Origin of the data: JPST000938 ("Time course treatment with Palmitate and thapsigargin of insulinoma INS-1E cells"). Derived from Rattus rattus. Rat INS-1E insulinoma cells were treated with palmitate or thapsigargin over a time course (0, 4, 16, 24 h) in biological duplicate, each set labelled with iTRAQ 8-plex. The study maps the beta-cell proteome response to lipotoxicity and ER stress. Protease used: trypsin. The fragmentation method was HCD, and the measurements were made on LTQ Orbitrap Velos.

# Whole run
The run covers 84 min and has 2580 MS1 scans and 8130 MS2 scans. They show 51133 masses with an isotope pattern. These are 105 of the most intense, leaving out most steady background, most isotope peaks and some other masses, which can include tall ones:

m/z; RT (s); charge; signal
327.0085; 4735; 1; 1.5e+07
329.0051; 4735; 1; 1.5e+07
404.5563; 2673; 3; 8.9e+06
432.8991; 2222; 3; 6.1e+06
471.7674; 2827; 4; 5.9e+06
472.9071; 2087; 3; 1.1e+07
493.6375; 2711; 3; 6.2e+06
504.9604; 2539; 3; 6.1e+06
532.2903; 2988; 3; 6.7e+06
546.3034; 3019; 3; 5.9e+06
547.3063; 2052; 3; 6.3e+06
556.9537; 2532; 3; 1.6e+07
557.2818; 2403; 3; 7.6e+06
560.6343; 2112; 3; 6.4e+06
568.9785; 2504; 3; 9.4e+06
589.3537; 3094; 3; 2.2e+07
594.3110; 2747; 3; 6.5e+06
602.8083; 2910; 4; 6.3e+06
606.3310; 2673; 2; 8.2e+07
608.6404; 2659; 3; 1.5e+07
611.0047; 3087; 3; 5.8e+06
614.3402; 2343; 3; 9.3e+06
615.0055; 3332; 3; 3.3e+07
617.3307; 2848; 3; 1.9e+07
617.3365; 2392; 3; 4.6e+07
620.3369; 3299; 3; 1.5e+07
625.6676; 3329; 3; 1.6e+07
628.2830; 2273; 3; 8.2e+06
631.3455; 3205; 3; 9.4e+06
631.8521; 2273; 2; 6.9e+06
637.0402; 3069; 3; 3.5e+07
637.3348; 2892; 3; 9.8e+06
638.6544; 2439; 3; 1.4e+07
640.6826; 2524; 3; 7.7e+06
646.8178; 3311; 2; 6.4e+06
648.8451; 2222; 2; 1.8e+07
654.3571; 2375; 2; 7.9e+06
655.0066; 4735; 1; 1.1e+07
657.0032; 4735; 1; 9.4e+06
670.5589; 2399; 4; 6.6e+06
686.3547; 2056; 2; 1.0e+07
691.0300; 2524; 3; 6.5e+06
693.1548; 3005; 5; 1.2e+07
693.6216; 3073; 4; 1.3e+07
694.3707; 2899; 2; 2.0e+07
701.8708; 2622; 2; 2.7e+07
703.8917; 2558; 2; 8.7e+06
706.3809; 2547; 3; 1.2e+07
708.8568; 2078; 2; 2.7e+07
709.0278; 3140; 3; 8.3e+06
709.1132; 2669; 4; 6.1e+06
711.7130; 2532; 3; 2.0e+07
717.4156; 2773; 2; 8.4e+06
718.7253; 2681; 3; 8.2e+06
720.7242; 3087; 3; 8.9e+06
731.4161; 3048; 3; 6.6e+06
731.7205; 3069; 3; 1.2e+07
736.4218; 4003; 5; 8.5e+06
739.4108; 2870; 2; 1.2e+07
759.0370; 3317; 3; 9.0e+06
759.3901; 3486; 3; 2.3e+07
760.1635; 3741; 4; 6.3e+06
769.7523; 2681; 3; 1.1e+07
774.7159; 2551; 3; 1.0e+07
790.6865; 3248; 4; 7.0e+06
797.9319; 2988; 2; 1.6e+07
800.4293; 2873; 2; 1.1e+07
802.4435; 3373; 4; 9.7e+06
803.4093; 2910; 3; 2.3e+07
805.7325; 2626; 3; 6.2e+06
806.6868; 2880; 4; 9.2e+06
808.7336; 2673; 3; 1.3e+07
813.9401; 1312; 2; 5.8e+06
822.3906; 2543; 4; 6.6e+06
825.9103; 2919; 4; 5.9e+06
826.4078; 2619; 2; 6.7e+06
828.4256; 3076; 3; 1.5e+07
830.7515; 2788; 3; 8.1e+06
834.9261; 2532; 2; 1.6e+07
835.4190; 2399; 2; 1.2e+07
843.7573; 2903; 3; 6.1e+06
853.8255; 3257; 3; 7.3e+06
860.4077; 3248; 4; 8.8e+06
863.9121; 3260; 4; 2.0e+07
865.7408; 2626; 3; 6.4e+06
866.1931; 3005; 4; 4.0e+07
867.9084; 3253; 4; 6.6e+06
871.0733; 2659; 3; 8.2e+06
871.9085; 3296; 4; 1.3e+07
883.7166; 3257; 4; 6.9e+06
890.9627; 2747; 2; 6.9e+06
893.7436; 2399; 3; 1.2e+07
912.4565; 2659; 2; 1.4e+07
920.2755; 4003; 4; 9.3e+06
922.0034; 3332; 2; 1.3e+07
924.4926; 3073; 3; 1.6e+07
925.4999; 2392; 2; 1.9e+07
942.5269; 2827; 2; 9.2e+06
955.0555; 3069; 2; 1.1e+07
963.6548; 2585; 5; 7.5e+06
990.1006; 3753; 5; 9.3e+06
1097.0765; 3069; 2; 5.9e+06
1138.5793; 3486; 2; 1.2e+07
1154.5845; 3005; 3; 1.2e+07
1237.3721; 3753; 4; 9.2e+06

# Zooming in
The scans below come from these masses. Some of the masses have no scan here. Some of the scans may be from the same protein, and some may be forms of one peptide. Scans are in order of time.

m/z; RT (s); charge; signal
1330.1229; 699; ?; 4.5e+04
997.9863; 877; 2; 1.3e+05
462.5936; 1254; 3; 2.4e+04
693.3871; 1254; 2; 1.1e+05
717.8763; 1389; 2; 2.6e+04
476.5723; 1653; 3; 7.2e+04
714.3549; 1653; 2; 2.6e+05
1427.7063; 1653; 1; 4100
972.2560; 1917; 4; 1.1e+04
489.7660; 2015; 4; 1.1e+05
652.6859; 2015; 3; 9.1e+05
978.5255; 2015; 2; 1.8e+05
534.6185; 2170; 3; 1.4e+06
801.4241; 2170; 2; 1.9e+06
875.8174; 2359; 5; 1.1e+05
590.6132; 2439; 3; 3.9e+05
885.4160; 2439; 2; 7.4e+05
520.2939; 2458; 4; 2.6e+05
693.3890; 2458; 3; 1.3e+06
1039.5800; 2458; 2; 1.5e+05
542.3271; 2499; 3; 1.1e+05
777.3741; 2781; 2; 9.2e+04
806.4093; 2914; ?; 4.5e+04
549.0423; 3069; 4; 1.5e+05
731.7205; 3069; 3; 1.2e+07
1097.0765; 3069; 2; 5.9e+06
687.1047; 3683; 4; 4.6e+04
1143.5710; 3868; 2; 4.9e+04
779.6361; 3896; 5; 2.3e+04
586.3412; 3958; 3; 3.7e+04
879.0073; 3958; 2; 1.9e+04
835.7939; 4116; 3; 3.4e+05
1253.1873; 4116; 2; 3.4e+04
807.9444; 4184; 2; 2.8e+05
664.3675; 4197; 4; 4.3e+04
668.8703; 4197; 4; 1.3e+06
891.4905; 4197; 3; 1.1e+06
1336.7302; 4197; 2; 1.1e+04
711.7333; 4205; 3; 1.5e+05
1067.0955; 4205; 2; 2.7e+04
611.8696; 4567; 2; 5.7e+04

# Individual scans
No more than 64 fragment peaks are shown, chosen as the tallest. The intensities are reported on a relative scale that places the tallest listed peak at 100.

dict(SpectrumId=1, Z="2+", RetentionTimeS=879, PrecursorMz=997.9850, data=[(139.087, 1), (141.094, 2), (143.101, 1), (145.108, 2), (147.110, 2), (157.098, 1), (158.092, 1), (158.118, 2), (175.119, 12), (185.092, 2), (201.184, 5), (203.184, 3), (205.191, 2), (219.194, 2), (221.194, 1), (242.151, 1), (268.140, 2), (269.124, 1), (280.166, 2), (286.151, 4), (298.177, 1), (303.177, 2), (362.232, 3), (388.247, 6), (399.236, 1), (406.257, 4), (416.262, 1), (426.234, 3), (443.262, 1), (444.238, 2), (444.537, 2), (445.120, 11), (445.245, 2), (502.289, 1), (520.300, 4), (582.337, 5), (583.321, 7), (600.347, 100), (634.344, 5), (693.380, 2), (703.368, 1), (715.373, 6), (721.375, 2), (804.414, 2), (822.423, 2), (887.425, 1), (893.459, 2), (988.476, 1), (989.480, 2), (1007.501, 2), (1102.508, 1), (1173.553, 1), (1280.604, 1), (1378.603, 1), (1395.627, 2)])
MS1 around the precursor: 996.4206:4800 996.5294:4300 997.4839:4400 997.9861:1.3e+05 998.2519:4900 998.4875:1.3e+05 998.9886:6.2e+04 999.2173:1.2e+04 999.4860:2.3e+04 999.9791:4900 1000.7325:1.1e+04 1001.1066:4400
Fragment annotation:
- y1+ +R, 175.12
- y2+ +Q, 303.18
- y3+ +L, 416.26
- y5+ +PS, 600.35
- y6+ +D, 715.37
- y8+ +GD, 887.43
- y9+ +T, 988.48
- y10+ +N, 1102.51
- y11+ +A, 1173.55
- b1+ +(itraq8)-T, 406.26
- b2+ +N, 520.30
- b3+ +N, 634.34
- b4+ +S, 721.38
- b5+ +T, 822.42
- b6+ +A, 893.46
- b7+ +N, 1007.50
- b10+ +TGD, 1280.60
- b11+ +D, 1395.63
- y1-NH3+, 158.09
- y2-NH3+, 286.15
- y3-NH3+, 399.24
- y5-H2O+, 582.34
- y5-NH3+, 583.32
- b2-H2O+, 502.29
- b4-H2O+, 703.37
- b5-H2O+, 804.41
- b11-NH3+, 1378.60
- a4+, 693.38
- precursor-NH3++, 989.48
- int(PS-CO), 157.10
- int(PS), 185.09
- int(LQ), 242.15
- int(PSL-H2O), 280.17
- int(PSL), 298.18
- int(PSLQ), 426.23
Possible identities: {"(itraq8)-TNNSTANTGDDPSLQR": "near certain"}
Source protein: BAR/IMD domain-containing adapter protein 2-like 1 (Baiap2l1, Q3KR97, Rattus norvegicus)

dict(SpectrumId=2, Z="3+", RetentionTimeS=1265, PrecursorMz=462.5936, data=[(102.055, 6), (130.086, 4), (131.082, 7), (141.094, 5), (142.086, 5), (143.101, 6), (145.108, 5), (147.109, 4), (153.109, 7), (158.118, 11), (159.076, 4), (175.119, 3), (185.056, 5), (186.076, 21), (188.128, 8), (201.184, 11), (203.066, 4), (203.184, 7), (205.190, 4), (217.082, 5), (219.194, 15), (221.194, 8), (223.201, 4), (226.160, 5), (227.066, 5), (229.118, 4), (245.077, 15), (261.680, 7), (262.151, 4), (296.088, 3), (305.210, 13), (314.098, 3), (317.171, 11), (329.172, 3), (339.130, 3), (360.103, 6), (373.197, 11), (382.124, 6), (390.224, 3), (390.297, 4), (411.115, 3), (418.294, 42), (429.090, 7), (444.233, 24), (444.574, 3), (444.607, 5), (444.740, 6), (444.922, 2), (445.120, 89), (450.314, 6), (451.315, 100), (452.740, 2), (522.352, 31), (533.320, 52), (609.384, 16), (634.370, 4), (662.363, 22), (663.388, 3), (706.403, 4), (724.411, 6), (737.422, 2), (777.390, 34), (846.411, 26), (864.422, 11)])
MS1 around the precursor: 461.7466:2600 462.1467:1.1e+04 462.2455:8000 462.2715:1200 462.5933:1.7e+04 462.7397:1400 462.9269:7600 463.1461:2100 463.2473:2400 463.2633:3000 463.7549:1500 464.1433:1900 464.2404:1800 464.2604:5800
Fragment annotation:
- y1+ +K(itraq8), 451.32
- y1++, 226.16
- y2+ +A, 522.35
- y2++, 261.68
- y3+ +S, 609.38
- y4+ +D, 724.41
- b1+ +(itraq8)-L, 418.29
- b2+ +D, 533.32
- b3+ +E, 662.36
- b4+ +D, 777.39
- b5+ +S, 864.42
- y4-H2O+, 706.40
- b5-H2O+, 846.41
- a1+, 390.30
- a3+, 634.37
- int(SA-CO), 131.08
- int(SA), 159.08
- int(DS-H2O), 185.06
- int(DS), 203.07
- int(DE-CO), 217.08
- int(DE-H2O), 227.07
- int(DE), 245.08
- int(DED), 360.10
- E immonium, 102.06
- cleaved tag, 305.21
Possible identities: {"(itraq8)-LDEDSAK(itraq8)": "very likely"}
Source protein: Liprin-alpha-3 (Ppfia3, Q91Z79, Rattus norvegicus)

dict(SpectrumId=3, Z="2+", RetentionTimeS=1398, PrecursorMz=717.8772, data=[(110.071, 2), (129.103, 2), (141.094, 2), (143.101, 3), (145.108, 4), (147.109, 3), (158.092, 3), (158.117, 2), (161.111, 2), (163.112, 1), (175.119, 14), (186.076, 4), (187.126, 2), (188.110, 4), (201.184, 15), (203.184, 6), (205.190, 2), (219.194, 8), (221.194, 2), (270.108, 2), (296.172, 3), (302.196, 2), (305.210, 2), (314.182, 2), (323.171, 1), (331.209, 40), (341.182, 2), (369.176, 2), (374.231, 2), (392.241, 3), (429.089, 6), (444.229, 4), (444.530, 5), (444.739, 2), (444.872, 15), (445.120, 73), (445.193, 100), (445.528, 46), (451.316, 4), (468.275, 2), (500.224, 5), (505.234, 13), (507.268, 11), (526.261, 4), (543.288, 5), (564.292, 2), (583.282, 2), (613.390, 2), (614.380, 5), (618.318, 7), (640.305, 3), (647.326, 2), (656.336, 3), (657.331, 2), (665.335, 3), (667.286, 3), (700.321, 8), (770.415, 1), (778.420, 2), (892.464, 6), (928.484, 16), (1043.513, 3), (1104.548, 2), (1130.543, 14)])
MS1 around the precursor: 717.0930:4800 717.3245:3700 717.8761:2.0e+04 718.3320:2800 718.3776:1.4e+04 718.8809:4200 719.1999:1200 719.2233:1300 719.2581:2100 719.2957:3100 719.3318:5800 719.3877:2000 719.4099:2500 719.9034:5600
Fragment annotation:
- y1+ +R, 175.12
- y3+ +GV, 331.21
- y5+ +PN(deam), 543.29
- y6+ +N, 657.33
- y7+ +L, 770.42
- y9+ +GT, 928.48
- y10+ +D, 1043.51
- b1+ +(itraq8)-S, 392.24
- b2+ +D, 507.27
- b3+ +G, 564.29
- b4+ +T, 665.34
- b5+ +L, 778.42
- b6+ +N, 892.46
- b8+ +PN(deam), 1104.55
- y1-NH3+, 158.09
- y3-NH3+, 314.18
- y5-NH3+, 526.26
- y6-NH3+, 640.31
- b4-H2O+, 647.33
- int(PN(deam)G), 270.11
- int(PN(deam)GV), 369.18
- cleaved tag, 305.21
Possible identities: {"(itraq8)-SDGTLNPN(deam)GVR": "near certain"}
Source protein: Acetoacetyl-CoA synthetase (Aacs, Q9JMI1, Rattus norvegicus)

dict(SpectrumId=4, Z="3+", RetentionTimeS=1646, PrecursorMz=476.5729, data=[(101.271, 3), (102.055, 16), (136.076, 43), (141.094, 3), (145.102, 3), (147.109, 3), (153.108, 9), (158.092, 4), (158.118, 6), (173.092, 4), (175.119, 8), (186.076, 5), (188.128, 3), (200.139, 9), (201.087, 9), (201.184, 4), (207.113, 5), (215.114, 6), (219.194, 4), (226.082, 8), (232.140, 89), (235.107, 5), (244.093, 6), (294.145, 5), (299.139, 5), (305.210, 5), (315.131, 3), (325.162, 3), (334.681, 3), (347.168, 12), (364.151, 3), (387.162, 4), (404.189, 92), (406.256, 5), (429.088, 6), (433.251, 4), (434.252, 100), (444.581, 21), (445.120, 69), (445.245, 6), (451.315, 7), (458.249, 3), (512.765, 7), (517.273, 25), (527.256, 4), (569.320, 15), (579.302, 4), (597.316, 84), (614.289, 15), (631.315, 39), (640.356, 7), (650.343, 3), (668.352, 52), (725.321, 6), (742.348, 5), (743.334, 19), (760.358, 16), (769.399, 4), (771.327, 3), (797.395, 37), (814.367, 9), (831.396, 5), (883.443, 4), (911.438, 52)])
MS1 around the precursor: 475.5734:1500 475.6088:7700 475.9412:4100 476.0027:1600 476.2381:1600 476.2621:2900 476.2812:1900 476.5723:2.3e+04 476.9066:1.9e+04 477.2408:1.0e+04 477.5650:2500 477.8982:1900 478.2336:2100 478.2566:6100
Fragment annotation:
- y1+ +R, 175.12
- y2+ +G, 232.14
- y3+ +D, 347.17
- y4+ +G, 404.19
- y5+ +I, 517.27
- y6+ +N, 631.32
- y7+ +E, 760.36
- y8+ +A, 831.40
- b1+ +(itraq8)-E, 434.25
- b2+ +Y, 597.32
- b3+ +A, 668.35
- b4+ +E, 797.40
- b5+ +N, 911.44
- y1-NH3+, 158.09
- y2-NH3+, 215.11
- y4-NH3+, 387.16
- y6-NH3+, 614.29
- y7-H2O+, 742.35
- y7-NH3+, 743.33
- y8-NH3+, 814.37
- b2-H2O+, 579.30
- b3-H2O+, 650.34
- a1+, 406.26
- a2+, 569.32
- a3+, 640.36
- a4+, 769.40
- a5+, 883.44
- int(AE-CO), 173.09
- int(AE), 201.09
- int(YA-CO), 207.11
- int(EN-H2O), 226.08
- int(YA), 235.11
- int(EN), 244.09
- int(AEN), 315.13
- int(YAE), 364.15
- E immonium, 102.06
- Y immonium, 136.08
- cleaved tag, 305.21
Possible identities: {"(itraq8)-EYAENIGDGR": "near certain"}
Source protein: Beta-catenin-like protein 1 (Ctnnbl1, Q4V8K2, Rattus norvegicus)

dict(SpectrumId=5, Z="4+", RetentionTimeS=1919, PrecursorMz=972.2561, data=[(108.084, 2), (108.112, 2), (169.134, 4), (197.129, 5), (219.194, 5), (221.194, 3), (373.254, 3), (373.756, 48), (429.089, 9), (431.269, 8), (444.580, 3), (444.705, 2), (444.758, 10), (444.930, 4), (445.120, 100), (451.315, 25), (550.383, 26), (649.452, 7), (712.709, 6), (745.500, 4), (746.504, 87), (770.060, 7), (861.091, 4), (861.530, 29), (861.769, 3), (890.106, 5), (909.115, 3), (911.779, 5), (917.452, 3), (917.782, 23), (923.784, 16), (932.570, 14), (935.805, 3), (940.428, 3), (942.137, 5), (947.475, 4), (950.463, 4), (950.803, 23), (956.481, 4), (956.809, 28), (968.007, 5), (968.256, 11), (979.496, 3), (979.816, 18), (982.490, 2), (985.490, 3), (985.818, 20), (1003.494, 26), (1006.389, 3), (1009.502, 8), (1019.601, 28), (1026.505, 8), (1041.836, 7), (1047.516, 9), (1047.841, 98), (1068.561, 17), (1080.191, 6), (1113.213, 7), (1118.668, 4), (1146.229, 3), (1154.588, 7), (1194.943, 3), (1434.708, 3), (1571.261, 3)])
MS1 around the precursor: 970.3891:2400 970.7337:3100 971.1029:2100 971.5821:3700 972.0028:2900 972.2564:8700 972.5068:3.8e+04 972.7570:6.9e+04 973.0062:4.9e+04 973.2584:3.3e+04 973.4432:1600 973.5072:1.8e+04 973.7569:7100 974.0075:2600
Fragment annotation:
- y1+ +K(itraq8), 451.32
- y2+ +V, 550.38
- y3+ +V, 649.45
- y4+ +P, 746.50
- y4++, 373.76
- y5+ +D, 861.53
- y5++, 431.27
- y6+ +A, 932.57
- y7+ +S, 1019.60
- y8+ +V, 1118.67
- b18+++, 956.48
- b19+++ +S, 985.49
- b21+++ +AD, 1047.52
- precursor-NH3++++, 968.01
- precursor-NH3++++ 13C, 968.26
Possible identities: {"(itraq8)-EK(itraq8)EEETK(itraq8)M(ox)SNGDGSESTVSADPVVK(itraq8)": "very likely"}
Source protein: WASH complex subunit 4 (Washc4, D4A7I6, Rattus norvegicus)

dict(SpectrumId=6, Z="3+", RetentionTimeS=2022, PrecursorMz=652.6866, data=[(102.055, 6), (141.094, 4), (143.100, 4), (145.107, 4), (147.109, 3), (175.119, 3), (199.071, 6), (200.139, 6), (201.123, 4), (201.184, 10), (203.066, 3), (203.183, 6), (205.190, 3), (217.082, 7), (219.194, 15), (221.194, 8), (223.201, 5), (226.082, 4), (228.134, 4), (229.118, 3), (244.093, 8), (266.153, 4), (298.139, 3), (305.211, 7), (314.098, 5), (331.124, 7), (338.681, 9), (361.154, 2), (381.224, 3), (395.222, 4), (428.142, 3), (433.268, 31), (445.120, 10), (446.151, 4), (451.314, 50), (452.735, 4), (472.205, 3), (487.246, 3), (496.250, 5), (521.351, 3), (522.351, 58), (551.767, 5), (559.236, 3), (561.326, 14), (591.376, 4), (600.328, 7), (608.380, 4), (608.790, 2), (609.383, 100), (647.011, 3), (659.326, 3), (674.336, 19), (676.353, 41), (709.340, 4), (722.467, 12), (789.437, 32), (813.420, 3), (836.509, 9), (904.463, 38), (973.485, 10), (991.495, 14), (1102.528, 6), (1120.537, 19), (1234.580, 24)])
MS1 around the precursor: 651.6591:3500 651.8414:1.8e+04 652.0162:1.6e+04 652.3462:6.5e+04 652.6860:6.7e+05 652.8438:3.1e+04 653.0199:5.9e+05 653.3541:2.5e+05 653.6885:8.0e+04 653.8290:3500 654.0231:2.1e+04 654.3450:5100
Fragment annotation:
- y1+ +K(itraq8), 451.31
- y2+ +A, 522.35
- y3+ +S, 609.38
- y4+ +L, 722.47
- y5+ +N, 836.51
- b1+ +(itraq8)-Q, 433.27
- b2+ +Q, 561.33
- b3+ +D, 676.35
- b4+ +I, 789.44
- b5+ +D, 904.46
- b6+ +S, 991.50
- b7+ +E, 1120.54
- b8+ +N, 1234.58
- y3-H2O+, 591.38
- b3-NH3+, 659.33
- b6-H2O+, 973.49
- b7-H2O+, 1102.53
- precursor-NH3+++, 647.01
- int(SE-H2O), 199.07
- int(NL-CO), 200.14
- int(LS), 201.12
- int(DS), 203.07
- int(SE), 217.08
- int(NL), 228.13
- int(DI), 229.12
- int(QD), 244.09
- int(SEN), 331.12
- int(DSEN), 446.15
- int(QDID), 472.21
- E immonium, 102.06
- cleaved tag, 305.21
Possible identities: {"(itraq8)-QQDIDSENLSAK(itraq8)": "near certain"}
Source protein: RCG36843 (Naa16, A6HTY9, Rattus norvegicus)

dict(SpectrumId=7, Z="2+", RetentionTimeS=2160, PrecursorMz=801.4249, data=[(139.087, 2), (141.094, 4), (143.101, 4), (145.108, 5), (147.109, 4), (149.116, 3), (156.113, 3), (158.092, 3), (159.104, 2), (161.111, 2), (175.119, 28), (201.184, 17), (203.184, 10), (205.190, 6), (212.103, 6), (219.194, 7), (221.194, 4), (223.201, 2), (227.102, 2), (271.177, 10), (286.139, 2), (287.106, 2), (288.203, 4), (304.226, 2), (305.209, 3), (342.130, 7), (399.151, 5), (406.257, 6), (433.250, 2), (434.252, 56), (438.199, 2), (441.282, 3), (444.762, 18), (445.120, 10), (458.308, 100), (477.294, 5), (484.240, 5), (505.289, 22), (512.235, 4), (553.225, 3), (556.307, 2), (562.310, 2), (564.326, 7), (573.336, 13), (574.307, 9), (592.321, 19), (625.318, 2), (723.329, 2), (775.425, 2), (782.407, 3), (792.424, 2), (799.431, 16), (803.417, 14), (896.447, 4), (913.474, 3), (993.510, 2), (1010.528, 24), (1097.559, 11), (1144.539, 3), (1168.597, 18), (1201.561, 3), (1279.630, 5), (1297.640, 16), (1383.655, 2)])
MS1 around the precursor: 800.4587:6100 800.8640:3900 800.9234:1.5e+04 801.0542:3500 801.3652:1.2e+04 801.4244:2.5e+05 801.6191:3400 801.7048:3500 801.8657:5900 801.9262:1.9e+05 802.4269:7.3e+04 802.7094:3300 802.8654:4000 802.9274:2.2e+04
Fragment annotation:
- y1+ +R, 175.12
- y2+ +I, 288.20
- y4+ +GI, 458.31
- y5+ +D, 573.34
- y7+ +PE, 799.43
- y8+ +N, 913.47
- y9+ +P, 1010.53
- y10+ +S, 1097.56
- y11+ +A, 1168.60
- b1+ +(itraq8)-E, 434.25
- b2+ +A, 505.29
- b3+ +S, 592.32
- b5+ +PN, 803.42
- b8+ +PED, 1144.54
- b9+ +G, 1201.56
- y1-NH3+, 158.09
- y2-NH3+, 271.18
- y4-NH3+, 441.28
- y5-NH3+, 556.31
- y7-NH3+, 782.41
- y8-NH3+, 896.45
- a1+, 406.26
- a2+, 477.29
- a3+, 564.33
- a5+, 775.43
- precursor-H2O++, 792.42
- int(PN), 212.10
- int(PE), 227.10
- int(DGI), 286.14
- int(PED), 342.13
- int(PEDG), 399.15
- int(PNPE), 438.20
- int(PEDGI), 512.24
- int(PNPED), 553.23
- int(PEDGII), 625.32
- cleaved tag, 305.21
Possible identities: {"(itraq8)-EASPNPEDGIIR": "near certain"}
Source protein: Plexin-B2 (Plxnb2, A6K7K6, Rattus norvegicus)

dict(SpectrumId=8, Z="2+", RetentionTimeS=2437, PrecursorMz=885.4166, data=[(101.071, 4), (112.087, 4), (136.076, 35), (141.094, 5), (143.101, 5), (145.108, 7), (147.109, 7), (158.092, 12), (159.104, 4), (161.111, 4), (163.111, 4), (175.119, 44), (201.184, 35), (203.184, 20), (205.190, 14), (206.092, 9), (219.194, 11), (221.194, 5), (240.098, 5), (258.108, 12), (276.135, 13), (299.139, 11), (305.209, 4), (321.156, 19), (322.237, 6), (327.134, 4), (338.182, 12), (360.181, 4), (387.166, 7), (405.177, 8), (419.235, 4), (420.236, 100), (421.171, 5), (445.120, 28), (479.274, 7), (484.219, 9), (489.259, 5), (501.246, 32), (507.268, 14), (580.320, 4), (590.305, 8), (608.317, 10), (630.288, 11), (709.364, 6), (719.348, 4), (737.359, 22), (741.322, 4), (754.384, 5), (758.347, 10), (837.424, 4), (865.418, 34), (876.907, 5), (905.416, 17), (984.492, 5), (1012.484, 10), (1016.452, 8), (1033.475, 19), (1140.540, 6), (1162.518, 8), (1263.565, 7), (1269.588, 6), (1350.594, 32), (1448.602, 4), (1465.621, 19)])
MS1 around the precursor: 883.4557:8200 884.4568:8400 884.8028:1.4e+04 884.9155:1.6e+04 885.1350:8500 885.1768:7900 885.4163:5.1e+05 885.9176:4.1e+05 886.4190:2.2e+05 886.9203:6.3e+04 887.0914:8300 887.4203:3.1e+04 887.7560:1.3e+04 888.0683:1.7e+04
Fragment annotation:
- y1+ +R, 175.12
- y2+ +Y, 338.18
- y3+ +Y, 501.25
- y4+ +E, 630.29
- y5+ +Q, 758.35
- y6+ +F, 905.42
- y7+ +Q, 1033.48
- y8+ +E, 1162.52
- y9+ +T, 1263.57
- y10+ +S, 1350.59
- b1+ +(itraq8)-D, 420.24
- b2+ +S, 507.27
- b3+ +T, 608.32
- b4+ +E, 737.36
- b5+ +Q, 865.42
- b6+ +F, 1012.48
- b7+ +Q, 1140.54
- b8+ +E, 1269.59
- y1-NH3+, 158.09
- y2-NH3+, 321.16
- y3-NH3+, 484.22
- y5-NH3+, 741.32
- y7-NH3+, 1016.45
- b2-H2O+, 489.26
- b3-H2O+, 590.31
- b4-H2O+, 719.35
- a2+, 479.27
- a3+, 580.32
- a4+, 709.36
- a5+, 837.42
- a6+, 984.49
- precursor-NH3++, 876.91
- int(EQ-H2O), 240.10
- int(EQ), 258.11
- int(QF), 276.14
- int(YY-CO), 299.14
- int(YY), 327.13
- int(EQF-H2O), 387.17
- int(EQF), 405.18
- int(QEY), 421.17
- Q immonium, 101.07
- R-NH3 immonium, 112.09
- Y immonium, 136.08
- cleaved tag, 305.21
Possible identities: {"(itraq8)-DSTEQFQEYYR": "near certain"}
Source protein: WD repeat domain 47 (Wdr47, G3V9M3, Rattus norvegicus)

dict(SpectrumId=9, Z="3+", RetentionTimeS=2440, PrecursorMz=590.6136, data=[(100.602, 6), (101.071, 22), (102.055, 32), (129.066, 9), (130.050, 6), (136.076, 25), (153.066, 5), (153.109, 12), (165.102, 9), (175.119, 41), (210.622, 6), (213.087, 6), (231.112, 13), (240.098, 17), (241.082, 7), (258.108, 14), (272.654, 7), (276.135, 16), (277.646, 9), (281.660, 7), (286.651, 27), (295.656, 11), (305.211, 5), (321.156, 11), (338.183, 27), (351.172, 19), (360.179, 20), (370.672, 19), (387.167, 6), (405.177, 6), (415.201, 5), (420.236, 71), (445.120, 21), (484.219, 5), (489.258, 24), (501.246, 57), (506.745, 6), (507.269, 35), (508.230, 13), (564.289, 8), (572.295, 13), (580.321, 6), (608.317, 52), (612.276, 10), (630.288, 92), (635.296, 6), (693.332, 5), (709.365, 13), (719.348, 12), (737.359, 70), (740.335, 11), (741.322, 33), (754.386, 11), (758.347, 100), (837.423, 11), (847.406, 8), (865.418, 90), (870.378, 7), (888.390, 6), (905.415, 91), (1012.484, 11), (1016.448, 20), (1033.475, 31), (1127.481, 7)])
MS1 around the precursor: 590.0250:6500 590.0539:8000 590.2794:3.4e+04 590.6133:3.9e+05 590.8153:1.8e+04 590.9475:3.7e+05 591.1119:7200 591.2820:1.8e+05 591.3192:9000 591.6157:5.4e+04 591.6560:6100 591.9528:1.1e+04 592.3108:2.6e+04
Same neutral mass as scan 8, at another charge and at about the same time. The peaks in common include that scan's b6+, y1+, y2+, y3+, y4+, y5+, y6+ and y7+.
Fragment annotation:
- y1+ +R, 175.12
- y2+ +Y, 338.18
- y3+ +Y, 501.25
- y4+ +E, 630.29
- y5+ +Q, 758.35
- y6+ +F, 905.42
- y7+ +Q, 1033.48
- b1+ +(itraq8)-D, 420.24
- b2+ +S, 507.27
- b3+ +T, 608.32
- b4+ +E, 737.36
- b5+ +Q, 865.42
- b6+ +F, 1012.48
- y2-NH3+, 321.16
- y3-NH3+, 484.22
- y4-H2O+, 612.28
- y5-H2O+, 740.34
- y5-NH3+, 741.32
- y5-H2O++, 370.67
- y6-NH3+, 888.39
- y7-NH3+, 1016.45
- y7-H2O++, 508.23
- b2-H2O+, 489.26
- b4-H2O+, 719.35
- b5-H2O+, 847.41
- a3+, 580.32
- a4+, 709.37
- a5+, 837.42
- int(EQ-H2O), 240.10
- int(EQ), 258.11
- int(QF), 276.14
- int(EQF-H2O), 387.17
- int(EQF), 405.18
- Q immonium, 101.07
- E immonium, 102.06
- Y immonium, 136.08
- cleaved tag, 305.21
Possible identities: {"(itraq8)-DSTEQFQEYYR": "near certain"}
Source protein: WD repeat domain 47 (Wdr47, G3V9M3, Rattus norvegicus)

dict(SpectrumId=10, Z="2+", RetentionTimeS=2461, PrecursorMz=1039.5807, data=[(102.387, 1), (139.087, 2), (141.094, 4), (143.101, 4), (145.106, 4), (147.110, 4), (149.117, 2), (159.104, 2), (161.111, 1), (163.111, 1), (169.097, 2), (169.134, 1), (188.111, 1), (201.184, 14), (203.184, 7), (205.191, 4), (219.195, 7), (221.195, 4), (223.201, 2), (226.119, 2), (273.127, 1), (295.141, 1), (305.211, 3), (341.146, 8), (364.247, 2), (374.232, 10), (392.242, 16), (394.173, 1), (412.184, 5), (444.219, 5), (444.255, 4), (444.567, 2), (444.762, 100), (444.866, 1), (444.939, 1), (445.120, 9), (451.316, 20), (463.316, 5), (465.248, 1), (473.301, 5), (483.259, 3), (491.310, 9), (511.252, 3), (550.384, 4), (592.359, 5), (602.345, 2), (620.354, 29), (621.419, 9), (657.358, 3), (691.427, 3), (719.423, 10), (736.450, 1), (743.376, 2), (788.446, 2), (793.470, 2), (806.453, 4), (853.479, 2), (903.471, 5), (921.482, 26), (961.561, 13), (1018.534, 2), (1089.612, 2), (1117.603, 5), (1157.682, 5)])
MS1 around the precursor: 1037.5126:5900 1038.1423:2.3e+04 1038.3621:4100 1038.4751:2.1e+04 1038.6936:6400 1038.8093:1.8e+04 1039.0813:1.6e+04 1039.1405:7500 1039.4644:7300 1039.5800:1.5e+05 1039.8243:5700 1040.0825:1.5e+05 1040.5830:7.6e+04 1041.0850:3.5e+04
Fragment annotation:
- y1+ +K(itraq8), 451.32
- y2+ +V, 550.38
- y3+ +A, 621.42
- y4+ +D, 736.45
- y5+ +G, 793.47
- y7+ +PA, 961.56
- y9+ +PV, 1157.68
- b1+ +(itraq8)-S, 392.24
- b2+ +V, 491.31
- b3+ +E, 620.35
- b4+ +V, 719.42
- b5+ +S, 806.45
- b6+ +D, 921.48
- b7+ +P, 1018.53
- b8+ +V, 1117.60
- b2-H2O+, 473.30
- b3-H2O+, 602.35
- b5-H2O+, 788.45
- b6-H2O+, 903.47
- a1+, 364.25
- a2+, 463.32
- a3+, 592.36
- a4+, 691.43
- a8+, 1089.61
- int(PA), 169.10
- int(PAG), 226.12
- int(PAGD), 341.15
- int(PAGDA), 412.18
- int(PAGDAV), 511.25
- cleaved tag, 305.21
Possible identities: {"(itraq8)-SVEVSDPVPAGDAVK(itraq8)": "near certain"}
Source protein: Protein-glutamine gamma-glutamyltransferase 2 (Tgm2, Q9WVJ6, Rattus norvegicus)

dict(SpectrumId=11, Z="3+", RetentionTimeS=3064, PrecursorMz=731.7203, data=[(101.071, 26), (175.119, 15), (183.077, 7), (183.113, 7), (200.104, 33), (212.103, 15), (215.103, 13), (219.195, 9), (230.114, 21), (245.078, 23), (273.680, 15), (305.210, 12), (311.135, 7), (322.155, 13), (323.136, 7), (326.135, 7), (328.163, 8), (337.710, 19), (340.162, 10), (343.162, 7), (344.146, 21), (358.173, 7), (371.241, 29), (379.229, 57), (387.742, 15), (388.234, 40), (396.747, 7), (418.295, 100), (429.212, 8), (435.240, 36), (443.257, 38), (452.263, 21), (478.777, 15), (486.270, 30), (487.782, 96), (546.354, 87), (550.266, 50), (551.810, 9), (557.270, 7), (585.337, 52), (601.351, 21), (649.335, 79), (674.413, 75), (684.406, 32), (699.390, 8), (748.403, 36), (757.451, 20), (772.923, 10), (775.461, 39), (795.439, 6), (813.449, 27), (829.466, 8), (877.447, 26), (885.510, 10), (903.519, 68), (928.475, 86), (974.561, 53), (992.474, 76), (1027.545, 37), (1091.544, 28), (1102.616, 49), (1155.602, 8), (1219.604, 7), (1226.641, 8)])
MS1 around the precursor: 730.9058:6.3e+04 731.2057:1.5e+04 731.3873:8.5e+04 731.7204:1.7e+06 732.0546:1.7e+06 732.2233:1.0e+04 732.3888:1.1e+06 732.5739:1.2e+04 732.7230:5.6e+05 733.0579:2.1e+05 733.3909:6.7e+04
Fragment annotation:
- y1+ +R, 175.12
- y2+ +M(ox), 322.16
- y3+ +I, 435.24
- y4+ +D, 550.27
- y5+ +V, 649.34
- y6+ +V, 748.40
- y7+ +E, 877.45
- y8+ +D, 992.47
- y9+ +V, 1091.54
- y10+ +Q, 1219.60
- b1+ +(itraq8)-L, 418.30
- b2+ +Q, 546.35
- b3+ +Q, 674.41
- b4+ +T, 775.46
- b5+ +Q, 903.52
- b6+ +A, 974.56
- b7+ +Q, 1102.62
- y3-CH4SO+, 371.24
- y4-CH4SO+, 486.27
- y5-CH4SO+, 585.34
- y6-CH4SO+, 684.41
- y7-CH4SO+, 813.45
- y8-CH4SO+, 928.48
- y9-CH4SO+, 1027.55
- y10-CH4SO+, 1155.60
- y11-CH4SO+, 1226.64
- b4-H2O+, 757.45
- b5-H2O+, 885.51
- int(QA), 200.10
- int(QT-H2O), 212.10
- int(VD), 215.10
- int(QT), 230.11
- int(DE), 245.08
- int(VDE-H2O), 326.14
- int(QAQ), 328.16
- int(QQT-H2O), 340.16
- int(QVD), 343.16
- int(VDE), 344.15
- int(QQT), 358.17
- int(QTQA), 429.21
- Q immonium, 101.07
- cleaved tag, 305.21
Possible identities: {"(itraq8)-LQQTQAQVDEVVDIM(ox)R": "near certain"}
Source protein: Vesicle-associated membrane protein 2 (Vamp2, P63045, Rattus norvegicus)

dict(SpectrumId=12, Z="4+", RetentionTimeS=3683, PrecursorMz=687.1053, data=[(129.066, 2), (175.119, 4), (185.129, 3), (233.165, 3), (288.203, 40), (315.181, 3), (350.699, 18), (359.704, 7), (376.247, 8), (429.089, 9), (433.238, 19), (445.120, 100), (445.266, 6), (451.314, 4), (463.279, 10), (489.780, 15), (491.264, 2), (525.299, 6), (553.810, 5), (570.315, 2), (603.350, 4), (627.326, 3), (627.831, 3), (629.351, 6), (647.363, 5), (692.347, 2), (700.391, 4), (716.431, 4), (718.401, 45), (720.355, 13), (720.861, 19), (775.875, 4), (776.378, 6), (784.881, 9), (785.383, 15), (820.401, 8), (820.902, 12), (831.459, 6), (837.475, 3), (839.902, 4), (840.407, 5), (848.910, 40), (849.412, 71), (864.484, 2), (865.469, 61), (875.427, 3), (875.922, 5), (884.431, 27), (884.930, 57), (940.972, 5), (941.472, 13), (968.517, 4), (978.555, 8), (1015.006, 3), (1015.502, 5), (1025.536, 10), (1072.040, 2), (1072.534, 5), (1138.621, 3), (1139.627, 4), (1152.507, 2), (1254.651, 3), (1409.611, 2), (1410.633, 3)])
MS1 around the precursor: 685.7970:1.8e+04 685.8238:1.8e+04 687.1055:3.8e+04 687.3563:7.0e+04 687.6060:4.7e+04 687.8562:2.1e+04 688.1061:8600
Fragment annotation:
- y1+ +R, 175.12
- y2+ +L, 288.20
- y5+ +LSD, 603.35
- y6+ +L, 716.43
- y7+ +D, 831.46
- y8+ +H, 968.52
- y9+ +G, 1025.54
- y10+ +L, 1138.62
- y11++ +D, 627.33
- y13++ +GE, 720.36
- y14++ +E, 784.88
- y15++ +A, 820.40
- y16++ +G, 848.91
- y17++ +A, 884.43
- y18++ +L, 940.97
- b1+ +(itraq8)-A, 376.25
- b2+ +S, 463.28
- b4+ +PS, 647.36
- b5+ +A, 718.40
- b6+ +F, 865.47
- b7+ +L, 978.56
- b18++, 1015.50
- b19++ +L, 1072.04
- y14-H2O++, 775.88
- y16-H2O++, 839.90
- y16-NH3++, 840.41
- y17-H2O++, 875.43
- y17-NH3++, 875.92
- b2-H2O+, 445.27
- b4-H2O+, 629.35
- b5-H2O+, 700.39
- a6+, 837.48
- int(AG), 129.07
- int(LA), 185.13
- y11++ 13C, 627.83
- y13++ 13C, 720.86
- y14-H2O++ 13C, 776.38
- y14++ 13C, 785.38
- y15++ 13C, 820.90
- y16++ 13C, 849.41
- b19++ 13C, 1072.53
- y10+ 13C, 1139.63
Possible identities: {"(itraq8)-ASPSAFLAGAEGEDLGHDLLSDLR": "near certain"}
Source protein: AP-5 complex subunit beta-1 (Ap5b1, D3ZVB0, Rattus norvegicus)

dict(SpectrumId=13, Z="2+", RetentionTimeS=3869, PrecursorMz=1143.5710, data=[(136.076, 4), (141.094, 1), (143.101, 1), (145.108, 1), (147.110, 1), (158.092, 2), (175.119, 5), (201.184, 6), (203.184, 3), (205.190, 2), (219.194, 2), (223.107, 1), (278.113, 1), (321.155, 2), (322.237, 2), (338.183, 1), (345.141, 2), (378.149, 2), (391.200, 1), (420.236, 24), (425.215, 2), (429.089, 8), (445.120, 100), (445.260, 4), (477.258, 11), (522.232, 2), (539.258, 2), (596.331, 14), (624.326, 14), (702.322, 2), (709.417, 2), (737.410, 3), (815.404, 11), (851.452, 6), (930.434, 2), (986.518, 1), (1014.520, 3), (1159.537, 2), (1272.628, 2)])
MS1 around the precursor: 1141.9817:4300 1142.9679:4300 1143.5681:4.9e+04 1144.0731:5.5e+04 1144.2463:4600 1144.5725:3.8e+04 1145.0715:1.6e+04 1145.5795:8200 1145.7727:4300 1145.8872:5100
Fragment annotation:
- y1+ +R, 175.12
- y2+ +Y, 338.18
- y3+ +S, 425.22
- y4+ +N, 539.26
- y5+ +Y, 702.32
- y6+ +L, 815.40
- y7+ +D, 930.43
- y9+ +TQ, 1159.54
- y10+ +L, 1272.63
- b1+ +(itraq8)-D, 420.24
- b2+ +G, 477.26
- b3+ +F, 624.33
- b4+ +I, 737.41
- b5+ +N, 851.45
- b6+ +Y, 1014.52
- y1-NH3+, 158.09
- y2-NH3+, 321.16
- y4-NH3+, 522.23
- a3+, 596.33
- a4+, 709.42
- a6+, 986.52
- int(NY), 278.11
- int(TQD), 345.14
- int(INY), 391.20
- Y immonium, 136.08
Possible identities: {"(itraq8)-DGFINYLTQDLYNSYR": "near certain"}
Source protein: Kunitz-type protease inhibitor 1 (Spint1, F7ERY9, Rattus norvegicus)

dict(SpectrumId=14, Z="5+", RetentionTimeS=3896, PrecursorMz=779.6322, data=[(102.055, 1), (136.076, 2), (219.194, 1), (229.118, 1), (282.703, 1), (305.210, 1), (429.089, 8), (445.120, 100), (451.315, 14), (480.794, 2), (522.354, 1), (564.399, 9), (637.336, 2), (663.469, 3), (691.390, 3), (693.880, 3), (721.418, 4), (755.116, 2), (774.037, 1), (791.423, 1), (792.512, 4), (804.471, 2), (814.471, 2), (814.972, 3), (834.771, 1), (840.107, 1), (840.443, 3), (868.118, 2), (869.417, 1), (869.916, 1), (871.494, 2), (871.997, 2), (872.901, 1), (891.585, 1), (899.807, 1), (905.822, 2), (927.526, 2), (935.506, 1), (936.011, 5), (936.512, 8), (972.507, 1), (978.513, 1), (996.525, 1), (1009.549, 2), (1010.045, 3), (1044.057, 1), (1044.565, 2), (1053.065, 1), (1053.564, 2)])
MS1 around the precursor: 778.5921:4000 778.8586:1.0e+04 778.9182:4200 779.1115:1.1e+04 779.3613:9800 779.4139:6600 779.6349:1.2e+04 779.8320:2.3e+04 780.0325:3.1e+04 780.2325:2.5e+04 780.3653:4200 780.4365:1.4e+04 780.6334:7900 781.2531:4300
Fragment annotation:
- y1+ +K(itraq8), 451.32
- y2+ +L, 564.40
- y2++, 282.70
- y3+ +V, 663.47
- y4+ +E, 792.51
- y5+ +V, 891.59
- b4+, 691.39
- b5+ +L, 804.47
- b11++, 721.42
- b13++ +SV, 814.47
- b14++ +N, 871.49
- b15++ +E, 936.01
- b16++ +F, 1009.55
- b17++ +S, 1053.07
- b17-H2O++, 1044.06
- b17-NH3++, 1044.57
- E immonium, 102.06
- cleaved tag, 305.21
- b13++ 13C, 814.97
- b14++ 13C, 872.00
- b15++ 13C, 936.51
- b16++ 13C, 1010.05
- b17++ 13C, 1053.56
Possible identities: {"(itraq8)-SGELLPGDRLVSVNEFSLDNATLAEAVEVLK(itraq8)": "very likely"}
Source protein: InaD-like protein (Patj, F1MAD2, Rattus norvegicus)

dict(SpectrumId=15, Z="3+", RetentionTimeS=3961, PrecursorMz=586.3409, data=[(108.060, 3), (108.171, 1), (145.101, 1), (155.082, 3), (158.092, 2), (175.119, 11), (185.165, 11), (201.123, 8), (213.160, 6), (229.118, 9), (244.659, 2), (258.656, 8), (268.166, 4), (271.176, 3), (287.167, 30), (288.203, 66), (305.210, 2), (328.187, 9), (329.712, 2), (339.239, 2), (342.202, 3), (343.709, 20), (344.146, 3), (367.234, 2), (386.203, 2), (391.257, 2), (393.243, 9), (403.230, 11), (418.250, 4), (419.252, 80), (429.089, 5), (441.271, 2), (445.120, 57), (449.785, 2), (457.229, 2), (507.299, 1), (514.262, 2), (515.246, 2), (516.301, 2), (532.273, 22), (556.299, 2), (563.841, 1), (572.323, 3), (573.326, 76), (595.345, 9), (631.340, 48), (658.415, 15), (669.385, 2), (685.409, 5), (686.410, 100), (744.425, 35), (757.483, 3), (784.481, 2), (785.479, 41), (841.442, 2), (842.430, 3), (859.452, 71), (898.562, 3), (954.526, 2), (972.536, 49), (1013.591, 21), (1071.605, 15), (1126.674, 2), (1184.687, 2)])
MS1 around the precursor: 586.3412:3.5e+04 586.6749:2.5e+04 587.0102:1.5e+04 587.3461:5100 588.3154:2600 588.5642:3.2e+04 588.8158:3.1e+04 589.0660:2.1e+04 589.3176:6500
Fragment annotation:
- y1+ +R, 175.12
- y2+ +L, 288.20
- y3+ +D, 403.23
- y4+ +E, 532.27
- y5+ +V, 631.34
- y6+ +I, 744.43
- y7+ +D, 859.45
- y8+ +L, 972.54
- y9+ +V, 1071.61
- y10+ +L, 1184.69
- b1+ +(itraq8)-N, 419.25
- b3+ +PG, 573.33
- b4+ +L, 686.41
- b5+ +V, 785.48
- b6+ +L, 898.56
- b7+ +D, 1013.59
- b8+ +I, 1126.67
- y1-NH3+, 158.09
- y2-NH3+, 271.18
- y3-NH3+, 386.20
- y4-H2O+, 514.26
- y4-NH3+, 515.25
- y7-H2O+, 841.44
- y7-NH3+, 842.43
- y8-H2O+, 954.53
- b3-NH3+, 556.30
- b4-NH3+, 669.39
- a1+, 391.26
- a4+, 658.42
- a5+, 757.48
- int(PG), 155.08
- int(LV-CO), 185.17
- int(LD-CO), 201.12
- int(LV), 213.16
- int(LD), 229.12
- int(PGL), 268.17
- int(VLD), 328.19
- int(LDI), 342.20
- int(VED), 344.15
- int(PGLV), 367.23
- int(LVLD), 441.27
- int(DIVE), 457.23
- int(PGLVLD), 595.35
- cleaved tag, 305.21
Possible identities: {"(itraq8)-NPGLVLDIVEDLR": "near certain"}
Source protein: Deoxyhypusine synthase (Dhps, Q6AY53, Rattus norvegicus)

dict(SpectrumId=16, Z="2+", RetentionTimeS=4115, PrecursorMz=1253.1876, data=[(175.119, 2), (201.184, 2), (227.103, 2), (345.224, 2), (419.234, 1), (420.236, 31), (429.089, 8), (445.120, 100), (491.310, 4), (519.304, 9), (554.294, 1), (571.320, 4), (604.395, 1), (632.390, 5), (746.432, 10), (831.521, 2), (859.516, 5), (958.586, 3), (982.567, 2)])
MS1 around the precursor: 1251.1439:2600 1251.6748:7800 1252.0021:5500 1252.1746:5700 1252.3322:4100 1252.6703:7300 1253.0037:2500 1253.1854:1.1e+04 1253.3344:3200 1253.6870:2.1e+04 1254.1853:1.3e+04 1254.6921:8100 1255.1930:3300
Fragment annotation:
- y1+ +R, 175.12
- y3+ +VA, 345.22
- y5+ +PE, 571.32
- y9+, 982.57
- b1+ +(itraq8)-D, 420.24
- b2+ +V, 519.30
- b3+ +L, 632.39
- b4+ +N, 746.43
- b5+ +L, 859.52
- b6+ +V, 958.59
- y5-NH3+, 554.29
- a2+, 491.31
- a3+, 604.40
- a5+, 831.52
- int(PE), 227.10
Possible identities: {"(itraq8)-DVLNLVYLC(cam)EALNLPEVAR": "near certain"}
Source protein: UDP-glucose 6-dehydrogenase (Ugdh, O70199, Rattus norvegicus)

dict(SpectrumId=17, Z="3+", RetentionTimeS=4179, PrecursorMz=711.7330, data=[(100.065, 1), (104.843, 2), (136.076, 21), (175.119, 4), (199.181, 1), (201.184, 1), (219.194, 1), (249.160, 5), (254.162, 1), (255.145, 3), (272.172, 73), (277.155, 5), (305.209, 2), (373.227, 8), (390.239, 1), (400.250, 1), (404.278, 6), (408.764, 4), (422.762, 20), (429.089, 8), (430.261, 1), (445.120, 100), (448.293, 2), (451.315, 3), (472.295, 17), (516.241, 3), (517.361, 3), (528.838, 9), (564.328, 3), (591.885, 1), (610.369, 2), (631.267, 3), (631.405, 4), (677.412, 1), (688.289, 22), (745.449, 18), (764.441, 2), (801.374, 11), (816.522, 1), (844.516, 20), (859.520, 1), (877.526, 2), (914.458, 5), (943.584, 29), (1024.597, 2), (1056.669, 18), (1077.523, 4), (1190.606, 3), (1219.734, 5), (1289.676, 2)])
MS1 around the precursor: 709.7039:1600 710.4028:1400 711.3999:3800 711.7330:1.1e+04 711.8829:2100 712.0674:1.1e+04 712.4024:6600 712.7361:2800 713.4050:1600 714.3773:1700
Fragment annotation:
- y1+ +R, 175.12
- y2+ +P, 272.17
- y4+ +ED, 516.24
- y5+ +D, 631.27
- y6+ +G, 688.29
- y7+ +L, 801.37
- y8+ +L, 914.46
- y9+ +Y, 1077.52
- y10+ +I, 1190.61
- y11+ +V, 1289.68
- b1+ +(itraq8)-V, 404.28
- b2+ +L, 517.36
- b3+ +N, 631.41
- b4+ +N, 745.45
- b5+ +V, 844.52
- b6+ +V, 943.58
- b7+ +I, 1056.67
- b8+ +Y, 1219.73
- y2-H2O+, 254.16
- y2-NH3+, 255.15
- a5+, 816.52
- int(IY-CO), 249.16
- int(IY), 277.16
- int(IYL), 390.24
- Y immonium, 136.08
- cleaved tag, 305.21
Possible identities: {"(itraq8)-VLNNVVIYLLGDEDPR": "near certain"}
Source protein: Huntingtin (Htt, G3V9P7, Rattus norvegicus)

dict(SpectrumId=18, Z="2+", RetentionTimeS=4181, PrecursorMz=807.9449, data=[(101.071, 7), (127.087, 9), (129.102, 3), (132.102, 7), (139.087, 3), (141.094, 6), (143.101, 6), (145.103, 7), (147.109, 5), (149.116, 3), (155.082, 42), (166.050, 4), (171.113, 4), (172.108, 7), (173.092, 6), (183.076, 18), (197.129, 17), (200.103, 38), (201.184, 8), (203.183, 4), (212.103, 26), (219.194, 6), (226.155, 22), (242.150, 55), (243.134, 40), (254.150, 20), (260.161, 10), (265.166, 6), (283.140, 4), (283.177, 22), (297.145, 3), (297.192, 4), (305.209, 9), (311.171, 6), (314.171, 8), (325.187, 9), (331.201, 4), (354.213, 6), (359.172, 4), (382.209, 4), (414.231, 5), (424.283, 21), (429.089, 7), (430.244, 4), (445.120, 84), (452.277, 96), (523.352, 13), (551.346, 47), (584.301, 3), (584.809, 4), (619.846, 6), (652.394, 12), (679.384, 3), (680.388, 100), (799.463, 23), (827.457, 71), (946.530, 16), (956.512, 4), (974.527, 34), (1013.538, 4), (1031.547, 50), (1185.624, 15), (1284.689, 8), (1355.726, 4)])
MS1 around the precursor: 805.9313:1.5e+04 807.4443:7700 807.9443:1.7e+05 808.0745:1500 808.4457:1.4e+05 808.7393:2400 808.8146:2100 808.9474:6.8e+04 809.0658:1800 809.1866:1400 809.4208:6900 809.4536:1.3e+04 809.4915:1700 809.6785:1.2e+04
Fragment annotation:
- y1+ +L, 132.10
- y2+ +Q, 260.16
- y3+ +A, 331.20
- b1+ +(itraq8)-F, 452.28
- b2+ +V, 551.35
- b3+ +E, 680.39
- b4+ +F, 827.46
- b5+ +F, 974.53
- b6+ +G, 1031.55
- b8+ +PG, 1185.62
- b9+ +V, 1284.69
- b10+ +A, 1355.73
- y2-H2O+, 242.15
- y2-NH3+, 243.13
- y3-NH3+, 314.17
- b5-H2O+, 956.51
- b6-H2O+, 1013.54
- a1+, 424.28
- a2+, 523.35
- a3+, 652.39
- a4+, 799.46
- a5+, 946.53
- int(GP-CO), 127.09
- int(GP), 155.08
- int(VA), 171.11
- int(AQ-CO), 172.11
- int(AQ), 200.10
- int(GPG), 212.10
- int(PGV), 254.15
- int(GPGV), 311.17
- int(PGVA), 325.19
- int(FGPG), 359.17
- Q immonium, 101.07
- cleaved tag, 305.21
Possible identities: {"(itraq8)-FVEFFGPGVAQL": "near certain"}
Source protein: Cytoplasmic aconitate hydratase (Aco1, Q63270, Rattus norvegicus)

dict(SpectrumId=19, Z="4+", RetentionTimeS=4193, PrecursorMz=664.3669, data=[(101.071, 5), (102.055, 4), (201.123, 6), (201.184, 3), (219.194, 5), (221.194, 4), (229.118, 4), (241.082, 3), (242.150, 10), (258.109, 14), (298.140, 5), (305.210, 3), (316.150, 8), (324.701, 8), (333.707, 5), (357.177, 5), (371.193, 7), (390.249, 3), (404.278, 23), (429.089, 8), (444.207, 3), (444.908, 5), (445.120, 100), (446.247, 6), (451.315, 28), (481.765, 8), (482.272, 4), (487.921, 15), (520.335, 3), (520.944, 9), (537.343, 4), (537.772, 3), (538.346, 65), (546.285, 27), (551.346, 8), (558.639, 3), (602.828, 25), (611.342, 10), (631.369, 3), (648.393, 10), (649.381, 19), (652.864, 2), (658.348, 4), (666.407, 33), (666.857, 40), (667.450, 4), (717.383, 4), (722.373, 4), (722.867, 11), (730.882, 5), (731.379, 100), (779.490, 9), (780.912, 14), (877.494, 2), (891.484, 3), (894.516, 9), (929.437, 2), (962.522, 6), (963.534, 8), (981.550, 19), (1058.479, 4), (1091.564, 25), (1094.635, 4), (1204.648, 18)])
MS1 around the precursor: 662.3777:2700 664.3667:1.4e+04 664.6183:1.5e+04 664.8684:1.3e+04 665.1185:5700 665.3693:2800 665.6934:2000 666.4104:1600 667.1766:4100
Fragment annotation:
- y1+ +K(itraq8), 451.32
- y2+ +S, 538.35
- y3+ +Q, 666.41
- y3++, 333.71
- y4+ +L, 779.49
- y4++, 390.25
- y5+ +D, 894.52
- y6+ +S, 981.55
- y7+ +I, 1094.64
- b1+ +(itraq8)-V, 404.28
- b2+ +F, 551.35
- b5+ +QT(-h2o)E, 891.48
- b6+ +A, 962.52
- b7+ +E, 1091.56
- b8+ +L, 1204.65
- y2-H2O+, 520.34
- y3-H2O+, 648.39
- y3-NH3+, 649.38
- y3-H2O++, 324.70
- y5-NH3+, 877.49
- y6-H2O+, 963.53
- y6-H2O++, 482.27
- y9-H2O++, 652.86
- int(ISD-H2O), 298.14
- int(ISD), 316.15
- int(QEV), 357.18
- int(ELQ), 371.19
- int(SDLQ), 444.21
- Q immonium, 101.07
- E immonium, 102.06
- cleaved tag, 305.21
Possible identities: {"(itraq8)-VFQT(-h2o)EAELQEVISDLQSK(itraq8)": "likely", "(itraq8)-VFQTE(-h2o)AELQEVISDLQSK(itraq8)": "long shot"}
Source protein: DNA repair protein RAD50 (Rad50, Q9JIL8, Rattus norvegicus)

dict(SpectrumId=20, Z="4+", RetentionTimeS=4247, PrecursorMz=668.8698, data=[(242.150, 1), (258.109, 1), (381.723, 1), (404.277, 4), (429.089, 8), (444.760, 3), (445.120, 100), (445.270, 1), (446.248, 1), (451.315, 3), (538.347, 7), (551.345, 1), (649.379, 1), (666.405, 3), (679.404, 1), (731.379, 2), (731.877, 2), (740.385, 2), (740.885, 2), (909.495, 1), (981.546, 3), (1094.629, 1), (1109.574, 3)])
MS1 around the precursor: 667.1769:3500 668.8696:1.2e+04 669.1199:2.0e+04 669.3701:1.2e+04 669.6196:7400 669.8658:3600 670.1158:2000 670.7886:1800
Fragment annotation:
- y1+ +K(itraq8), 451.32
- y2+ +S, 538.35
- y3+ +Q, 666.41
- y6+ +SDL, 981.55
- y7+ +I, 1094.63
- b1+ +(itraq8)-V, 404.28
- b2+ +F, 551.35
- b3+ +Q, 679.40
- b5+ +TE, 909.50
- b7+ +AE, 1109.57
- y3-NH3+, 649.38
Possible identities: {"(itraq8)-VFQTEAELQEVISDLQSK(itraq8)": "near certain"}
Source protein: DNA repair protein RAD50 (Rad50, Q9JIL8, Rattus norvegicus)

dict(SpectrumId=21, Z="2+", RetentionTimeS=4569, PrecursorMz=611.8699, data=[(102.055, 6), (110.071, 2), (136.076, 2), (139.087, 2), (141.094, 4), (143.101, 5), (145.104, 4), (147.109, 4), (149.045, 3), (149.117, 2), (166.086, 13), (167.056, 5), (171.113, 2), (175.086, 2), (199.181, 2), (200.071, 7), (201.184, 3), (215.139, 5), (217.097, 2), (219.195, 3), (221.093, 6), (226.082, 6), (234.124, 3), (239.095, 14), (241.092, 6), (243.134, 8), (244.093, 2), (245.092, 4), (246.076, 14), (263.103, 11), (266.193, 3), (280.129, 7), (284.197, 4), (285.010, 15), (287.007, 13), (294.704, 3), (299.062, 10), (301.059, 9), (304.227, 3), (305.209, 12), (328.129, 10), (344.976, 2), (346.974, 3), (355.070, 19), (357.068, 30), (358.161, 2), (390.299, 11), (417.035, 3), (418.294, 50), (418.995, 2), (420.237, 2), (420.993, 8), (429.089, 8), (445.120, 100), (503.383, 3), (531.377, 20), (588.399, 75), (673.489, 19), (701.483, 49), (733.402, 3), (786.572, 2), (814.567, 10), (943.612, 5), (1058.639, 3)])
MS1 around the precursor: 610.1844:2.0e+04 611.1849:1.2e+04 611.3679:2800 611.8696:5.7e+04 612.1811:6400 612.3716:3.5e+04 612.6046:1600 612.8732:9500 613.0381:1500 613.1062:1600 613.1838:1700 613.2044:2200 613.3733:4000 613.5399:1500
Fragment annotation:
- y1+ +F, 166.09
- y2+ +N, 280.13
- b1+ +(itraq8)-I, 418.29
- b2+ +L, 531.38
- b3+ +G, 588.40
- b4+ +L, 701.48
- b5+ +L, 814.57
- b6+ +E, 943.61
- y2-NH3+, 263.10
- a1+, 390.30
- a2+, 503.38
- a4+, 673.49
- a5+, 786.57
- int(LGL), 284.20
- E immonium, 102.06
- cleaved tag, 305.21
Possible identities: {"(itraq8)-ILGLLENF": "near certain"}
Source protein: Beta-catenin-like protein 1 (Ctnnbl1, Q4V8K2, Rattus norvegicus)

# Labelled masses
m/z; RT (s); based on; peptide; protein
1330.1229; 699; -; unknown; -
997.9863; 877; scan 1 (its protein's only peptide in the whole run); (itraq8)-TNNSTANTGDDPSLQR; Baiap2l1 (rests on one peptide)
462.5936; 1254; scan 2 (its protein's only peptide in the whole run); (itraq8)-LDEDSAK(itraq8); Ppfia3 (rests on one peptide)
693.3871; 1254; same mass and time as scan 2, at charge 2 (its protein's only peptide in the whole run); (itraq8)-LDEDSAK(itraq8); Ppfia3 (rests on one peptide)
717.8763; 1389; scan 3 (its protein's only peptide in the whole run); (itraq8)-SDGTLNPN(deam)GVR; Aacs (rests on one peptide)
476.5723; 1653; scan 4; (itraq8)-EYAENIGDGR; Ctnnbl1
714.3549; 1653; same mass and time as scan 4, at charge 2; (itraq8)-EYAENIGDGR; Ctnnbl1
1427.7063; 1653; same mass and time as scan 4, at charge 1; (itraq8)-EYAENIGDGR; Ctnnbl1
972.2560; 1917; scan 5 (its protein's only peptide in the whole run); (itraq8)-EK(itraq8)EEETK(itraq8)M(ox)SNGDGSESTVSADPVVK(itraq8); Washc4 (rests on one peptide)
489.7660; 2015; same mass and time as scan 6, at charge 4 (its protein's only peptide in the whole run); (itraq8)-QQDIDSENLSAK(itraq8); Naa16 (rests on one peptide)
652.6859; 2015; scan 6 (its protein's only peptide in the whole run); (itraq8)-QQDIDSENLSAK(itraq8); Naa16 (rests on one peptide)
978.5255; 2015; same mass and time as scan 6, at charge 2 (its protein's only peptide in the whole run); (itraq8)-QQDIDSENLSAK(itraq8); Naa16 (rests on one peptide)
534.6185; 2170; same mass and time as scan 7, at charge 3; (itraq8)-EASPNPEDGIIR; Plxnb2
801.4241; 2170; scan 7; (itraq8)-EASPNPEDGIIR; Plxnb2
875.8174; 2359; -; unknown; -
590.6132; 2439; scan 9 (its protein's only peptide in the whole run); (itraq8)-DSTEQFQEYYR; Wdr47 (rests on one peptide)
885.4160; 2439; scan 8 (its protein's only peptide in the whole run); (itraq8)-DSTEQFQEYYR; Wdr47 (rests on one peptide)
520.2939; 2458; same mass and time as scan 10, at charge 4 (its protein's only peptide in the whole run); (itraq8)-SVEVSDPVPAGDAVK(itraq8); Tgm2 (rests on one peptide)
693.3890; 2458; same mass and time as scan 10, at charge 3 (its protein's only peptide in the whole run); (itraq8)-SVEVSDPVPAGDAVK(itraq8); Tgm2 (rests on one peptide)
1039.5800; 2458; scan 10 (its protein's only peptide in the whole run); (itraq8)-SVEVSDPVPAGDAVK(itraq8); Tgm2 (rests on one peptide)
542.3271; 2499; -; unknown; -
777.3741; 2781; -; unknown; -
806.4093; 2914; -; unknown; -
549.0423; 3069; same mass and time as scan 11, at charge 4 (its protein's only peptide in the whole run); (itraq8)-LQQTQAQVDEVVDIM(ox)R; Vamp2 (rests on one peptide)
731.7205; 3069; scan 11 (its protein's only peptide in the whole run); (itraq8)-LQQTQAQVDEVVDIM(ox)R; Vamp2 (rests on one peptide)
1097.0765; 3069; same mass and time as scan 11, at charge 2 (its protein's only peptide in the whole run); (itraq8)-LQQTQAQVDEVVDIM(ox)R; Vamp2 (rests on one peptide)
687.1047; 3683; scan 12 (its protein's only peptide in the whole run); (itraq8)-ASPSAFLAGAEGEDLGHDLLSDLR; Ap5b1 (rests on one peptide)
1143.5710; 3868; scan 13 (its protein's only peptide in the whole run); (itraq8)-DGFINYLTQDLYNSYR; Spint1 (rests on one peptide)
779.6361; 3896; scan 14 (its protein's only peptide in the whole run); (itraq8)-SGELLPGDRLVSVNEFSLDNATLAEAVEVLK(itraq8); Patj (rests on one peptide)
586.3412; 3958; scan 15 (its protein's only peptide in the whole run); (itraq8)-NPGLVLDIVEDLR; Dhps (rests on one peptide)
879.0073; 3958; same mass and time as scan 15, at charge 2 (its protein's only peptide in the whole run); (itraq8)-NPGLVLDIVEDLR; Dhps (rests on one peptide)
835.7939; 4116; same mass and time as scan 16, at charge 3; (itraq8)-DVLNLVYLC(cam)EALNLPEVAR; Ugdh
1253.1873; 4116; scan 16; (itraq8)-DVLNLVYLC(cam)EALNLPEVAR; Ugdh
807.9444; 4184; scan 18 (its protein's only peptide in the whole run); (itraq8)-FVEFFGPGVAQL; Aco1 (rests on one peptide)
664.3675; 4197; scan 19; (itraq8)-VFQT(-h2o)EAELQEVISDLQSK(itraq8) (site uncertain); Rad50
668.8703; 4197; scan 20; (itraq8)-VFQTEAELQEVISDLQSK(itraq8); Rad50
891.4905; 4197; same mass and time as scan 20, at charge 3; (itraq8)-VFQTEAELQEVISDLQSK(itraq8); Rad50
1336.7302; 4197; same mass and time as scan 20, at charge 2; (itraq8)-VFQTEAELQEVISDLQSK(itraq8); Rad50
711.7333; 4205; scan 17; (itraq8)-VLNNVVIYLLGDEDPR; Htt
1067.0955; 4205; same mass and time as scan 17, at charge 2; (itraq8)-VLNNVVIYLLGDEDPR; Htt
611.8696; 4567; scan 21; (itraq8)-ILGLLENF; Ctnnbl1

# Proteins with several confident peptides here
- Scans 4 and 21: 2 peptides of Beta-catenin-like protein 1 (Ctnnbl1, Q4V8K2, Rattus norvegicus). These scans cover residues 535-544 and 556-563 of its 563 residues.